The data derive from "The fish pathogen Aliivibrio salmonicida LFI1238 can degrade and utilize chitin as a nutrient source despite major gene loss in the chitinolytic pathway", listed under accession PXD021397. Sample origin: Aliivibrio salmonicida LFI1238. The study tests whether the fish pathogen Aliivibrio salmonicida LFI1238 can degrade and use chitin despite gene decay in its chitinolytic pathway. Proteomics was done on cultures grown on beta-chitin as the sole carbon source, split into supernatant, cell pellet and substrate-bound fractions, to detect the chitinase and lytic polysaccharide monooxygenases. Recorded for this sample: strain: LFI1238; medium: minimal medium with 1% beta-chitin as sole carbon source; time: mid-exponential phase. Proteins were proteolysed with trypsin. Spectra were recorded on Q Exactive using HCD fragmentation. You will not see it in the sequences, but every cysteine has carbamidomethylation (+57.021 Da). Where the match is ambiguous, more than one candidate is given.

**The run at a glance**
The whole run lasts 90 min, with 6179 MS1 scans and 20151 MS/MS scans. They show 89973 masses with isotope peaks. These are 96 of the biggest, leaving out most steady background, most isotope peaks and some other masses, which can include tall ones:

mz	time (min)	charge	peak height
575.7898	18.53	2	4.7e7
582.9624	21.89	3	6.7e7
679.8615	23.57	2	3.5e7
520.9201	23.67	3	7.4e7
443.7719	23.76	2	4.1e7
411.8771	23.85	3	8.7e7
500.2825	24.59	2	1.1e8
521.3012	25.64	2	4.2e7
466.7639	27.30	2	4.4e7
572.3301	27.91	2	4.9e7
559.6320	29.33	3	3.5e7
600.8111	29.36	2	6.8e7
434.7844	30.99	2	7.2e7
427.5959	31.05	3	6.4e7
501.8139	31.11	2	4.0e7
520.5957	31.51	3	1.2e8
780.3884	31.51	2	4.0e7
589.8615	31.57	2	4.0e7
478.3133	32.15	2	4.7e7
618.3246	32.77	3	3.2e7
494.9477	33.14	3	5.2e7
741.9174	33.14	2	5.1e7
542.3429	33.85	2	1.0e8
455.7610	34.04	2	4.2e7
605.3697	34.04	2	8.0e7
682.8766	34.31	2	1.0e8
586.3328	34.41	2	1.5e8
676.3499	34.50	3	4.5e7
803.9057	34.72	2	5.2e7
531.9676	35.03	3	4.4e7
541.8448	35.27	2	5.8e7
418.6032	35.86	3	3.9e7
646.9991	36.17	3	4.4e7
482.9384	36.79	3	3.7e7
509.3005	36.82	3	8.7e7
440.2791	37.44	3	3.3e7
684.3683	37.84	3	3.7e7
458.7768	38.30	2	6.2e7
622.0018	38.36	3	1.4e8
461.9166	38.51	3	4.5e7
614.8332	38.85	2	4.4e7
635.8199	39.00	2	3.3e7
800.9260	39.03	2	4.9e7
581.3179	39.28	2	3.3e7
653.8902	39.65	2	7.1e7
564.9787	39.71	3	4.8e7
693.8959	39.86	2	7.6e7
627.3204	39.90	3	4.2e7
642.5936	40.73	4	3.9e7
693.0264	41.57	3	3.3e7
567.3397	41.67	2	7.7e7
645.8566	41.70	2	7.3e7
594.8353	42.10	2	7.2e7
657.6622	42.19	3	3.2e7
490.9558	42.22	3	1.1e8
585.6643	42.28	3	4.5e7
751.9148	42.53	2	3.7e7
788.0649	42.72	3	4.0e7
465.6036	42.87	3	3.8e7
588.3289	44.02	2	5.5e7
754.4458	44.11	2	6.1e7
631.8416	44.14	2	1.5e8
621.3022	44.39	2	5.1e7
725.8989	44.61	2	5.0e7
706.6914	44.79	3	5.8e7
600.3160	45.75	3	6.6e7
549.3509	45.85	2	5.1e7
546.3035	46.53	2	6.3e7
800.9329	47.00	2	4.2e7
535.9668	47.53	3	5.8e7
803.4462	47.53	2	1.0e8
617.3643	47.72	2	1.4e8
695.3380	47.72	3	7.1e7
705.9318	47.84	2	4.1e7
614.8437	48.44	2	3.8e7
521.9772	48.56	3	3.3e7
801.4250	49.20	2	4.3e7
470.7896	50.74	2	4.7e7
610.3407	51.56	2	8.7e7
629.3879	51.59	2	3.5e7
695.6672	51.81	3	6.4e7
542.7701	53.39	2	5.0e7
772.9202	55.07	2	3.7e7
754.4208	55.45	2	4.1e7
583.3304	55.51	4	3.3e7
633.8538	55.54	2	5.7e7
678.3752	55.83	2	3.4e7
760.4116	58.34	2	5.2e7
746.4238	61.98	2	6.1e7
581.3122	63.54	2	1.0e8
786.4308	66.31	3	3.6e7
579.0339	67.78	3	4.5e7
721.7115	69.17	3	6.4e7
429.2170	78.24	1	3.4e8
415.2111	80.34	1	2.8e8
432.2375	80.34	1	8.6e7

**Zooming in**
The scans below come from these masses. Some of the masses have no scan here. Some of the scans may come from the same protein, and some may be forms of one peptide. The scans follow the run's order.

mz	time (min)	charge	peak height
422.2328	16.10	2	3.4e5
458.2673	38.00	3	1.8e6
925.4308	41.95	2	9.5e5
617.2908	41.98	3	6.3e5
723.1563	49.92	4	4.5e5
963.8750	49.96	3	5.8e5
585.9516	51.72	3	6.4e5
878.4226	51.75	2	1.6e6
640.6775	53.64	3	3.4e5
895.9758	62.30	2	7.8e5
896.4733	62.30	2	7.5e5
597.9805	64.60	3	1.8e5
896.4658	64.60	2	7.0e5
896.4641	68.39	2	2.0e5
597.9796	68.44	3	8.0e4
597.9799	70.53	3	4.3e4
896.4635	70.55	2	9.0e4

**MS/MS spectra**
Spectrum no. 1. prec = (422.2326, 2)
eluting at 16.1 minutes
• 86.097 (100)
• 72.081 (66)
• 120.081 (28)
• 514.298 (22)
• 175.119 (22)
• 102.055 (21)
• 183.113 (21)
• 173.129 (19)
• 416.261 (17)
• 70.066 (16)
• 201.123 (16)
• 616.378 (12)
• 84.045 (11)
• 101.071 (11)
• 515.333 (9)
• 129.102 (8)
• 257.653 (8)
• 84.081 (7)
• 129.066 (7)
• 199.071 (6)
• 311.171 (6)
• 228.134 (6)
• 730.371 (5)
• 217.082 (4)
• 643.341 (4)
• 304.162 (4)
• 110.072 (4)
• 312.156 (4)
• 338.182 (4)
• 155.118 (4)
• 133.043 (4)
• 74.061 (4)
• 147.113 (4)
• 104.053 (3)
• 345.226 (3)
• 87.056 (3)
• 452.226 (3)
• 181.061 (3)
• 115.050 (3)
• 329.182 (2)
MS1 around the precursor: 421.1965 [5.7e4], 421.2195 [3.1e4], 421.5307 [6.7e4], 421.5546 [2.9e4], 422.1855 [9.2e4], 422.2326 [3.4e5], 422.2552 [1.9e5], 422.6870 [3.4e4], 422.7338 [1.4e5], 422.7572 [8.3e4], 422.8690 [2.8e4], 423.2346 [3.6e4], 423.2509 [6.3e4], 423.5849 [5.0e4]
Top candidate: LSEPLER (very strong)
Source protein: Iron ion ABC transporter, periplasmic component (VSAL_p320_27, B6ET68)
Fragment ions: 70.066 = imm. P, 84.045 = imm. E-H2O, 86.097 = imm. L/I, 102.055 = imm. E, 173.129 = a2, 175.119 = y1, 183.113 = b2-H2O, 199.071 = SE-H2O internal, 201.123 = b2, 217.082 = SE internal, 257.653 = y4 2+, 304.162 = y2, 312.156 = b3-H2O, 514.298 = y4, 643.341 = y5, 730.371 = y6
Apparently also in the isolation window: GAVTVAAVR (2+, m/z 422.26): 129.066 = b2, 228.134 = b3, 329.182 = b4, 345.226 = y3, 416.261 = y4, 515.333 = y5, 616.378 = y6

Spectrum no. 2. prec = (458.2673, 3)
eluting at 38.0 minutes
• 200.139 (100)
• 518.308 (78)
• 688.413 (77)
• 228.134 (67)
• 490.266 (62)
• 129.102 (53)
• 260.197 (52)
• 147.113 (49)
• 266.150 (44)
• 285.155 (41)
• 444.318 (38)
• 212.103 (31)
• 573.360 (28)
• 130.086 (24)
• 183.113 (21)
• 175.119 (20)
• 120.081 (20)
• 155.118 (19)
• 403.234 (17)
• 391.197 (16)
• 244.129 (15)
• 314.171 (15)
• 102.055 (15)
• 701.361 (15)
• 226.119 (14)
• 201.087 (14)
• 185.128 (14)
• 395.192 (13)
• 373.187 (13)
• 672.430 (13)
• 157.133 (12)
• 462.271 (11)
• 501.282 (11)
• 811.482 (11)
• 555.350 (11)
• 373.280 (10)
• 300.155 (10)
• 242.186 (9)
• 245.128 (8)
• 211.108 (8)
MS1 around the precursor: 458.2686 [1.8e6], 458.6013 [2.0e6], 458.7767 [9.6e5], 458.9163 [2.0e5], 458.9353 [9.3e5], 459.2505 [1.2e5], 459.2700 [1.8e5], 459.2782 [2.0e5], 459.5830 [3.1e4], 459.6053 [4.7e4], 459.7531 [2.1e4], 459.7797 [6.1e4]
Top candidate: DKFVPNVEAILK (very strong)
Source protein: Iron ion ABC transporter, periplasmic component (VSAL_p320_27, B6ET68)
Fragment ions: 102.055 = imm. E, 120.081 = imm. F, 129.102 = y1-H2O, 130.086 = y1-NH3, 147.113 = y1, 226.119 = b2-H2O, 242.186 = y2-H2O, 244.129 = b2, 260.197 = y2, 285.155 = b5-H2O 2+, 300.155 = VEA internal, 314.171 = EAI internal, 373.187 = b3-H2O, 373.280 = y3, 391.197 = b3, 444.318 = y4, 462.271 = a4, 490.266 = b4, 555.350 = y5-H2O, 573.360 = y5, 672.430 = y6, 701.361 = b6

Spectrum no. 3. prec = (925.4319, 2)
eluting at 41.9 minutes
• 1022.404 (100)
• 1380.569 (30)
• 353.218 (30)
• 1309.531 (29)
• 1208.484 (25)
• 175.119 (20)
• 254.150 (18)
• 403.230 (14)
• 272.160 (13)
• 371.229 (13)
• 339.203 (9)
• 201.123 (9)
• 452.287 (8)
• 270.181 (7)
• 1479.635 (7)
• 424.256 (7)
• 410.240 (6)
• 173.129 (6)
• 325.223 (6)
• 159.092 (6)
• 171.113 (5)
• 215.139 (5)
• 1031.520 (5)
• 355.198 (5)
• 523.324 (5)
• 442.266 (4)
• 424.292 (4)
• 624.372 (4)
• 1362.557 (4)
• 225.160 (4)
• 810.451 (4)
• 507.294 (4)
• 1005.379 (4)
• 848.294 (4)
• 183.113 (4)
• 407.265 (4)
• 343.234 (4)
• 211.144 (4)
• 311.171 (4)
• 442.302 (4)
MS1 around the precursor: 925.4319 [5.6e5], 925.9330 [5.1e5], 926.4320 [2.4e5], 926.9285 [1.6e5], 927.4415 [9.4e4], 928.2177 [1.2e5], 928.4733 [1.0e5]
Top candidate: VGLTVATWPCCSDLDR (very strong)
Source protein: Iron ion ABC transporter, periplasmic component (VSAL_p320_27, B6ET68)
Fragment ions: 159.092 = imm. W, 171.113 = GL internal, 173.129 = TV-CO internal, 175.119 = y1, 183.113 = TV-H2O internal, 201.123 = TV internal, 215.139 = LT internal, 254.150 = GLT-H2O internal, 270.181 = b3, 272.160 = GLT internal, 343.234 = a4, 353.218 = b4-H2O, 371.229 = b4, 403.230 = y3, 452.287 = b5-H2O, 523.324 = b6-H2O, 624.372 = b7-H2O, 810.451 = b8-H2O, 1005.379 = y8-NH3, 1022.404 = y8, 1208.484 = y9, 1309.531 = y10, 1362.557 = y11-H2O, 1380.569 = y11, 1479.635 = y12

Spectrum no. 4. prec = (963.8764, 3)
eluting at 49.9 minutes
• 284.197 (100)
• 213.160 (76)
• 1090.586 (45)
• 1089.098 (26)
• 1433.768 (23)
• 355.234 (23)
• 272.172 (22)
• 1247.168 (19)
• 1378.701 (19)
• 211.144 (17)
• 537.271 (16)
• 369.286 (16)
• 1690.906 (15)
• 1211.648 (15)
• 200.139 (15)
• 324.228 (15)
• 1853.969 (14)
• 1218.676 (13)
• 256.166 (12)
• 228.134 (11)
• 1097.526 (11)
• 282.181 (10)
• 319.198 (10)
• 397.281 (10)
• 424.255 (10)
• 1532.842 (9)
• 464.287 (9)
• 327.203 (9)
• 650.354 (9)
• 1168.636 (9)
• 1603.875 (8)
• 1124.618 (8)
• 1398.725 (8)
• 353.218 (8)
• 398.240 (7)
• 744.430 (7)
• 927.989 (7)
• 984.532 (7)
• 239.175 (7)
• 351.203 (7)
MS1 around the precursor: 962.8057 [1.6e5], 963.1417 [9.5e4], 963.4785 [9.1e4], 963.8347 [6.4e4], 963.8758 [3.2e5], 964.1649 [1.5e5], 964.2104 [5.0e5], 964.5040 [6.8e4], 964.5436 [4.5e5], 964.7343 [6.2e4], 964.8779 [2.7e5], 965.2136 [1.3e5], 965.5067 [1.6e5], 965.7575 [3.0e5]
Top candidate: IVAIASSAPIIYSAVSQKPETIISMTAK (very strong)
Source protein: Iron ion ABC transporter, periplasmic component (VSAL_p320_27, B6ET68)
Fragment ions: 200.139 = y2-H2O, 211.144 = PI internal, 213.160 = b2, 256.166 = AIA internal, 282.181 = API internal, 284.197 = b3, 319.198 = y3, 324.228 = PII internal, 355.234 = VAIA internal, 369.286 = a4, 397.281 = b4, 537.271 = y5, 650.354 = y6, 1089.098 = y20 2+, 1090.586 = y10, 1124.618 = y21 2+, 1211.648 = y23 2+, 1218.676 = y11, 1247.168 = y24 2+, 1433.768 = y13, 1532.842 = y14, 1603.875 = y15, 1690.906 = y16, 1853.969 = y17
Apparently also in the isolation window: NIVAVASLNDKGTDIPAIYQEYIEPR (3+, m/z 963.84): 228.134 = b2, 272.172 = y2, 327.203 = b3, 398.240 = b4, 1097.526 = y8, 1378.701 = y11, 1398.725 = b14

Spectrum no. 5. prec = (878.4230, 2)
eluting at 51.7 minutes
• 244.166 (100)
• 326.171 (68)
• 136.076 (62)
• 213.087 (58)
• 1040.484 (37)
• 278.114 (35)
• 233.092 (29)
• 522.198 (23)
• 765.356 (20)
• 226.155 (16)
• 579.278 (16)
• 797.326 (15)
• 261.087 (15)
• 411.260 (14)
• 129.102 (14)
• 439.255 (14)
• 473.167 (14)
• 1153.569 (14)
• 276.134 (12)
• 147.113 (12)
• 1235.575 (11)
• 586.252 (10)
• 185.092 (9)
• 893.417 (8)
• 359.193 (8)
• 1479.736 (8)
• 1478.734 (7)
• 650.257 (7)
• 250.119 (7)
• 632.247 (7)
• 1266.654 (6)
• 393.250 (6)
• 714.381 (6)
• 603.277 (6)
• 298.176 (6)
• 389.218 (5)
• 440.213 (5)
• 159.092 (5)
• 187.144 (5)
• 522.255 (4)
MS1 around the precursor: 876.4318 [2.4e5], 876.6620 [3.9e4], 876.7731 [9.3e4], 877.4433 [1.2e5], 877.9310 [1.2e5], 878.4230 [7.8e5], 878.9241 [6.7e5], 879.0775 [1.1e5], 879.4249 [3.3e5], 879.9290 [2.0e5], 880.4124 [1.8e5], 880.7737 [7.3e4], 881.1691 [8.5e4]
Top candidate: YNPDLIFQWGYDPK (very strong)
Source protein: Iron ion ABC transporter, periplasmic component (VSAL_p320_27, B6ET68)
Fragment ions: 129.102 = y1-H2O, 136.076 = imm. Y, 147.113 = y1, 159.092 = imm. W, 185.092 = PD-CO internal, 213.087 = PD internal, 226.155 = y2-H2O, 244.166 = y2, 250.119 = a2, 261.087 = b2-NH3, 276.134 = FQ internal, 278.114 = b2, 326.171 = PDL internal, 359.193 = y3, 389.218 = IFQ internal, 439.255 = PDLI internal, 440.213 = NPDL internal, 473.167 = b4-NH3, 522.198 = WGYD internal, 522.255 = y4, 579.278 = y5, 586.252 = b5-NH3, 603.277 = b5, 714.381 = PDLIFQ internal, 765.356 = y6, 893.417 = y7, 1040.484 = y8, 1153.569 = y9, 1266.654 = y10, 1478.734 = y12, 1479.736 = y12 isotope

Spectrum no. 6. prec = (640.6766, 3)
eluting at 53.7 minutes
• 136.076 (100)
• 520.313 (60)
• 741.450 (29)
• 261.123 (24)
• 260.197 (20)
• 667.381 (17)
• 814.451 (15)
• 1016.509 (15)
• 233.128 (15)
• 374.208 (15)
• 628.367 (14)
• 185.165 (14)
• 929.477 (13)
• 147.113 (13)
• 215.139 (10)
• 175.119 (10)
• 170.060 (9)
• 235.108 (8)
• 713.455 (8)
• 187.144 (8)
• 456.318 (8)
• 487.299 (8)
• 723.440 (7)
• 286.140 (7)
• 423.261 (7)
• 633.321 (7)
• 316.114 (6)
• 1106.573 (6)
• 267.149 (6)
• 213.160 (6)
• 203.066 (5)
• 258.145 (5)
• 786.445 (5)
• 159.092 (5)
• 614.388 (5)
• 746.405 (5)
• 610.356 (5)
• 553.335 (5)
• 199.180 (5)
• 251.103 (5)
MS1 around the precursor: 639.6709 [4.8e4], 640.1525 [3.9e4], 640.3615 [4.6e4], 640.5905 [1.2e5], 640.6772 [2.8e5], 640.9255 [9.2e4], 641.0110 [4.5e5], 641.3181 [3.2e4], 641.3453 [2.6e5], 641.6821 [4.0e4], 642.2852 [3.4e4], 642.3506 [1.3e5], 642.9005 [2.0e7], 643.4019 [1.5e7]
Top candidate: KTIIN[+0.9840]GLYSDFFPYLK (strong)
Source protein: Iron ion ABC transporter, periplasmic component (VSAL_p320_27, B6ET68)
Fragment ions: 136.076 = imm. Y, 147.113 = y1, 187.144 = TI-CO internal, 203.066 = SD internal, 215.139 = TI internal, 233.128 = PY-CO internal, 251.103 = YS internal, 260.197 = y2, 261.123 = PY internal, 286.140 = IN[+0.9840]G internal, 374.208 = PYL internal, 423.261 = y3, 456.318 = b4, 520.313 = y4, 553.335 = b5-H2O, 610.356 = b6-H2O, 628.367 = b6, 667.381 = y5, 713.455 = a7, 723.440 = b7-H2O, 741.450 = b7, 814.451 = y6, 929.477 = y7, 1016.509 = y8, 1106.573 = b10

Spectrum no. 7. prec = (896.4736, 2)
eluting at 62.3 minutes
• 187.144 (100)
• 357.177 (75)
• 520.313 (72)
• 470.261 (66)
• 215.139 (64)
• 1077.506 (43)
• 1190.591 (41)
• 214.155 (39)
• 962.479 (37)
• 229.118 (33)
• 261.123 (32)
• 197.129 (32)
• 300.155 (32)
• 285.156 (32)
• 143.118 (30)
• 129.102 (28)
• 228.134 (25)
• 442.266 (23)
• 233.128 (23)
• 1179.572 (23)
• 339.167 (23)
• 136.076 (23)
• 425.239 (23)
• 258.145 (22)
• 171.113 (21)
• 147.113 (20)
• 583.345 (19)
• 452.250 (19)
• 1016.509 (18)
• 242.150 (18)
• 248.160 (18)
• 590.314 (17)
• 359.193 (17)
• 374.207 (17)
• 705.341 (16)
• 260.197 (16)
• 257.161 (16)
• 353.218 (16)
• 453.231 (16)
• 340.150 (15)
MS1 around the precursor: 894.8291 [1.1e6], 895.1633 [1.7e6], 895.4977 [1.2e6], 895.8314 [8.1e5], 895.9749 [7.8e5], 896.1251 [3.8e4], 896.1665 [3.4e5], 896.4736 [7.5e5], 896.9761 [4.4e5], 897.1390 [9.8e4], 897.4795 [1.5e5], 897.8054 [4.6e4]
Top candidate: TIINGLYSDFFPYLK via the M+1 peak (very strong)
Source protein: Iron ion ABC transporter, periplasmic component (VSAL_p320_27, B6ET68)
Fragment ions: 129.102 = y1-H2O, 136.076 = imm. Y, 147.113 = y1, 187.144 = a2, 197.129 = b2-H2O, 215.139 = b2, 260.197 = y2, 285.156 = ING internal, 374.207 = PYL internal, 425.239 = b4-NH3, 442.266 = b4, 520.313 = y4, 1016.509 = y8, 1179.572 = y9

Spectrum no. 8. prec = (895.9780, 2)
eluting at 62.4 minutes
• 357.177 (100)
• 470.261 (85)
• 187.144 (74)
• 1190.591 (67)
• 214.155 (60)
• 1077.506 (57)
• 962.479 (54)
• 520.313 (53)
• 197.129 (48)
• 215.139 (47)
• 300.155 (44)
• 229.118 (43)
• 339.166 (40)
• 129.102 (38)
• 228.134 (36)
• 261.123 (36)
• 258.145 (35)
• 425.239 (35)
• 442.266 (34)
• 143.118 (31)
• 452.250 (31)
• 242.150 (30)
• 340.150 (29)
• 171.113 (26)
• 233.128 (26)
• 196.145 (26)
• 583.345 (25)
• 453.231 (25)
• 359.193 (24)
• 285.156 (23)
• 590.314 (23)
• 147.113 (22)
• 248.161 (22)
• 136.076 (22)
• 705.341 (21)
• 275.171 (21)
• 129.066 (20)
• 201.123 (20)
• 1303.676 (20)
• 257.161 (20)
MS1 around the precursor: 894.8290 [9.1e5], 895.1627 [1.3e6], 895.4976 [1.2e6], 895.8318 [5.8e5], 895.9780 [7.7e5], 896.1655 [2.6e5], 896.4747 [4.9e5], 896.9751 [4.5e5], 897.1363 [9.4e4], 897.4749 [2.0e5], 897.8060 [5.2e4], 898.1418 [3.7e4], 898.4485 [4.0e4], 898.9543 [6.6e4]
Top candidate: TIINGLYSDFFPYLK (strong)
Source protein: Iron ion ABC transporter, periplasmic component (VSAL_p320_27, B6ET68)
Fragment ions: 129.102 = y1-H2O, 136.076 = imm. Y, 147.113 = y1, 187.144 = a2, 197.129 = b2-H2O, 215.139 = b2, 285.156 = ING internal, 425.239 = b4-NH3, 442.266 = b4, 520.313 = y4

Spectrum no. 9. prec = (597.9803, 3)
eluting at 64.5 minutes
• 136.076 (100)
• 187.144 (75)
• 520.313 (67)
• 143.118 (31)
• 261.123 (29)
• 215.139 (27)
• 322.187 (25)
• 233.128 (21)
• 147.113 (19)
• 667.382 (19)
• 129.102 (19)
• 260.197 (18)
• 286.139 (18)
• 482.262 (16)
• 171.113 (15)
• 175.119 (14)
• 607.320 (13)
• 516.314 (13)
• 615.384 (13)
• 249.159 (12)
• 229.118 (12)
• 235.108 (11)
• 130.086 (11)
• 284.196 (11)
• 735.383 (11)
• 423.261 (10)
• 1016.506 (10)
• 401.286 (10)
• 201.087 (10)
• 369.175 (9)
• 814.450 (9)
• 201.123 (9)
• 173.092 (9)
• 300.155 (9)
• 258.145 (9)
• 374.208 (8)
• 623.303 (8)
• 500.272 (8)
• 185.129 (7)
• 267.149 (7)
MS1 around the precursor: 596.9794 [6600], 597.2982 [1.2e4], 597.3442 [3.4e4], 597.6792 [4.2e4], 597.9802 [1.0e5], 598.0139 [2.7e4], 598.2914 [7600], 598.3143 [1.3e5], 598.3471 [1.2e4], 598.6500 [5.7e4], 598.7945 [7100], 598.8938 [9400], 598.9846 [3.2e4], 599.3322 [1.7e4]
Relative to scan 8, this peptide measures about 0.98 Da heavier. Recurring here: scan 8's b2, y1 and y4.
Top candidate: TIIN[+0.9840]GLYSDFFPYLK (strong)
Source protein: Iron ion ABC transporter, periplasmic component (VSAL_p320_27, B6ET68)
Fragment ions: 129.102 = y1-H2O, 130.086 = y1-NH3, 136.076 = imm. Y, 143.118 = GL-CO internal, 147.113 = y1, 171.113 = GL internal, 187.144 = a2, 201.123 = IN[+0.9840]-CO internal, 215.139 = b2, 229.118 = IN[+0.9840] internal, 233.128 = PY-CO internal, 260.197 = y2, 261.123 = PY internal, 286.139 = IN[+0.9840]G internal, 374.208 = PYL internal, 423.261 = y3, 482.262 = b5-H2O, 500.272 = b5, 520.313 = y4, 667.382 = y5, 814.450 = y6, 1016.506 = y8

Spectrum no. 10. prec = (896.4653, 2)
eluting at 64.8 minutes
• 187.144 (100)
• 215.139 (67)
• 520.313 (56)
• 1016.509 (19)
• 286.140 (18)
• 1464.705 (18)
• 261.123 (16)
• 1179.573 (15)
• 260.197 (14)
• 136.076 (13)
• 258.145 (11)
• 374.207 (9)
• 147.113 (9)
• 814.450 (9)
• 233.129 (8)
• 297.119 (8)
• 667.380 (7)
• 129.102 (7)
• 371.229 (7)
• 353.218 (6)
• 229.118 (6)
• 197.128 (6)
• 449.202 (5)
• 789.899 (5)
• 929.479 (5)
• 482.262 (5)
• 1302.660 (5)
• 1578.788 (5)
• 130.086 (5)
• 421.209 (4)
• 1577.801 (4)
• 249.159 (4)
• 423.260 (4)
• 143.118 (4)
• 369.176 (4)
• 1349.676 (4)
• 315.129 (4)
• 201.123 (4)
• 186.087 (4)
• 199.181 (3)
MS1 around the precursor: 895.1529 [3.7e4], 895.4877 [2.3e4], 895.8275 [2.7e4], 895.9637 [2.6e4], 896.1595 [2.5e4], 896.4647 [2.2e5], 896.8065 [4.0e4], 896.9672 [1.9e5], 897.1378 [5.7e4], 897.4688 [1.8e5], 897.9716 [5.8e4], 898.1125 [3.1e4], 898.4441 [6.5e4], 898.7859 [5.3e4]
The same neutral mass as scan 9, at another charge and at about the same time. Shared peaks include scan 9's b2, y1, y2, y3, y4, y5, y6 and y8.
Top candidate: TIIN[+0.9840]GLYSDFFPYLK (very strong)
Source protein: Iron ion ABC transporter, periplasmic component (VSAL_p320_27, B6ET68)
Fragment ions: 129.102 = y1-H2O, 130.086 = y1-NH3, 136.076 = imm. Y, 147.113 = y1, 187.144 = a2, 197.128 = b2-H2O, 201.123 = IN[+0.9840]-CO internal, 215.139 = b2, 229.118 = IN[+0.9840] internal, 233.129 = PY-CO internal, 260.197 = y2, 261.123 = PY internal, 286.140 = IN[+0.9840]G internal, 374.207 = PYL internal, 421.209 = GLYS internal, 423.260 = y3, 449.202 = N[+0.9840]GLY internal, 482.262 = b5-H2O, 520.313 = y4, 667.380 = y5, 814.450 = y6, 929.479 = y7, 1016.509 = y8, 1179.573 = y9, 1349.676 = y11, 1464.705 = y12, 1577.801 = y13

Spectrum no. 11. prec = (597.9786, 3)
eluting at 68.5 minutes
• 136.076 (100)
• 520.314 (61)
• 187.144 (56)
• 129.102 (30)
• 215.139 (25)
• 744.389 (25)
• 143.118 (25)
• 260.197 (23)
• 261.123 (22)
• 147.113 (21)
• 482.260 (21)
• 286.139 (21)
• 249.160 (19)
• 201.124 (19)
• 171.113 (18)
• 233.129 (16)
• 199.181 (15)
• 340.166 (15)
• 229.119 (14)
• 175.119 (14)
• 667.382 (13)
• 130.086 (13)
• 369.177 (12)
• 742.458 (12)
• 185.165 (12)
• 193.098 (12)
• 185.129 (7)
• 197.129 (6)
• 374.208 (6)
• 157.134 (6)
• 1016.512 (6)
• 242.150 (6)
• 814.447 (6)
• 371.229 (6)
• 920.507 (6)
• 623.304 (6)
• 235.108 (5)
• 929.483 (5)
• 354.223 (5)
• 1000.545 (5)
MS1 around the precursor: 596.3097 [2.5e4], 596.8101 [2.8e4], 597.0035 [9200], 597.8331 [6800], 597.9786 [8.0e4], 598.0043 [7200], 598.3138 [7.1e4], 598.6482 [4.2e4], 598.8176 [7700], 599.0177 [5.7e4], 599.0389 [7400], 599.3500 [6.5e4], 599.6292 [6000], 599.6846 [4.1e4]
Same neutral mass as scan 10, at another charge, but 4 min later. Shared peaks include scan 10's b2, y1, y2, y4, y5, y6, y7 and y8.
Top candidate: TIIN[+0.9840]GLYSDFFPYLK (strong)
Source protein: Iron ion ABC transporter, periplasmic component (VSAL_p320_27, B6ET68)
Fragment ions: 129.102 = y1-H2O, 130.086 = y1-NH3, 136.076 = imm. Y, 143.118 = GL-CO internal, 147.113 = y1, 171.113 = GL internal, 187.144 = a2, 197.129 = b2-H2O, 201.124 = IN[+0.9840]-CO internal, 215.139 = b2, 229.119 = IN[+0.9840] internal, 233.129 = PY-CO internal, 260.197 = y2, 261.123 = PY internal, 286.139 = IN[+0.9840]G internal, 374.208 = PYL internal, 482.260 = b5-H2O, 520.314 = y4, 667.382 = y5, 814.447 = y6, 929.483 = y7, 1016.512 = y8

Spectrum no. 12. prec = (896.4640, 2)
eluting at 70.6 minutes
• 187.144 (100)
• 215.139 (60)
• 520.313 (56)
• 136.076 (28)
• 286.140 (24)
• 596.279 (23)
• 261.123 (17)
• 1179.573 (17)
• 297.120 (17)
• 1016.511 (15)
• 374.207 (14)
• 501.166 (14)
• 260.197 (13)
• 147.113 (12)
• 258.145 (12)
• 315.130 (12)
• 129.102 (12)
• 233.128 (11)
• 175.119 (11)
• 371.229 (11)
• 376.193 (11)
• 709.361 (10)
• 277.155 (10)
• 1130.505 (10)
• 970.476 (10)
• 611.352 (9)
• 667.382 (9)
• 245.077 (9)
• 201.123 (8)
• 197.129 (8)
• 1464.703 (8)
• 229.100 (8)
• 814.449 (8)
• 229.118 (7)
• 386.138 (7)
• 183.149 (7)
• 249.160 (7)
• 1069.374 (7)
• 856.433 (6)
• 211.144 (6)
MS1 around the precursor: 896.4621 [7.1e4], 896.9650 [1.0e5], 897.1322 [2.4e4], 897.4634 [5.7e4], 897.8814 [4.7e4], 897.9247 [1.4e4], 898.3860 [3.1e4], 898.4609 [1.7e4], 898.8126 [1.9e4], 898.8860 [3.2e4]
The same neutral mass as scan 11, in a different charge state, but 2 min later. Recurring here: that scan's b2, y1, y2, y4, y5, y6 and y8.
Top candidate: TIIN[+0.9840]GLYSDFFPYLK (very strong)
Source protein: Iron ion ABC transporter, periplasmic component (VSAL_p320_27, B6ET68)
Fragment ions: 129.102 = y1-H2O, 136.076 = imm. Y, 147.113 = y1, 187.144 = a2, 197.129 = b2-H2O, 201.123 = IN[+0.9840]-CO internal, 215.139 = b2, 229.118 = IN[+0.9840] internal, 233.128 = PY-CO internal, 249.160 = LY-CO internal, 260.197 = y2, 261.123 = PY internal, 277.155 = LY internal, 286.140 = IN[+0.9840]G internal, 374.207 = PYL internal, 520.313 = y4, 667.382 = y5, 814.449 = y6, 1016.511 = y8, 1179.573 = y9, 1464.703 = y12

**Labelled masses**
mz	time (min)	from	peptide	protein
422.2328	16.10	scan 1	LSEPLER	Iron ion ABC transporter, periplasmic component (B6ET68)
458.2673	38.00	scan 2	DKFVPNVEAILK	Iron ion ABC transporter, periplasmic component (B6ET68)
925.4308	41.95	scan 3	VGLTVATWPCCSDLDR	Iron ion ABC transporter, periplasmic component (B6ET68)
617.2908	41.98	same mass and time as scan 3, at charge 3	VGLTVATWPCCSDLDR	Iron ion ABC transporter, periplasmic component (B6ET68)
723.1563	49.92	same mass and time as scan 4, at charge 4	IVAIASSAPIIYSAVSQKPETIISMTAK	Iron ion ABC transporter, periplasmic component (B6ET68)
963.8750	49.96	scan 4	IVAIASSAPIIYSAVSQKPETIISMTAK	Iron ion ABC transporter, periplasmic component (B6ET68)
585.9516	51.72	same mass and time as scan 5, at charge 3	YNPDLIFQWGYDPK	Iron ion ABC transporter, periplasmic component (B6ET68)
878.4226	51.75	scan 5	YNPDLIFQWGYDPK	Iron ion ABC transporter, periplasmic component (B6ET68)
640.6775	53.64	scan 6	KTIIN[+0.9840]GLYSDFFPYLK	Iron ion ABC transporter, periplasmic component (B6ET68)
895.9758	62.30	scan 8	TIINGLYSDFFPYLK	Iron ion ABC transporter, periplasmic component (B6ET68)
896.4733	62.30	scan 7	TIINGLYSDFFPYLK via the M+1 peak	Iron ion ABC transporter, periplasmic component (B6ET68)
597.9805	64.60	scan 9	TIIN[+0.9840]GLYSDFFPYLK	Iron ion ABC transporter, periplasmic component (B6ET68)
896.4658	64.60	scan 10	TIIN[+0.9840]GLYSDFFPYLK	Iron ion ABC transporter, periplasmic component (B6ET68)
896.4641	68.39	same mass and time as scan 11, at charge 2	TIIN[+0.9840]GLYSDFFPYLK	Iron ion ABC transporter, periplasmic component (B6ET68)
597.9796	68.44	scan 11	TIIN[+0.9840]GLYSDFFPYLK	Iron ion ABC transporter, periplasmic component (B6ET68)
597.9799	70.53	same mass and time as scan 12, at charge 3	TIIN[+0.9840]GLYSDFFPYLK	Iron ion ABC transporter, periplasmic component (B6ET68)
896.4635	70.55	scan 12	TIIN[+0.9840]GLYSDFFPYLK	Iron ion ABC transporter, periplasmic component (B6ET68)

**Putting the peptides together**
- Scans 1, 2, 3, 4, 5, 6, 7, 8, 9, 10, 11 and 12: 7 peptides of Iron ion ABC transporter, periplasmic component (VSAL_p320_27, B6ET68). These scans cover residues 42-69, 72-87 and 96-144 of its 354 residues.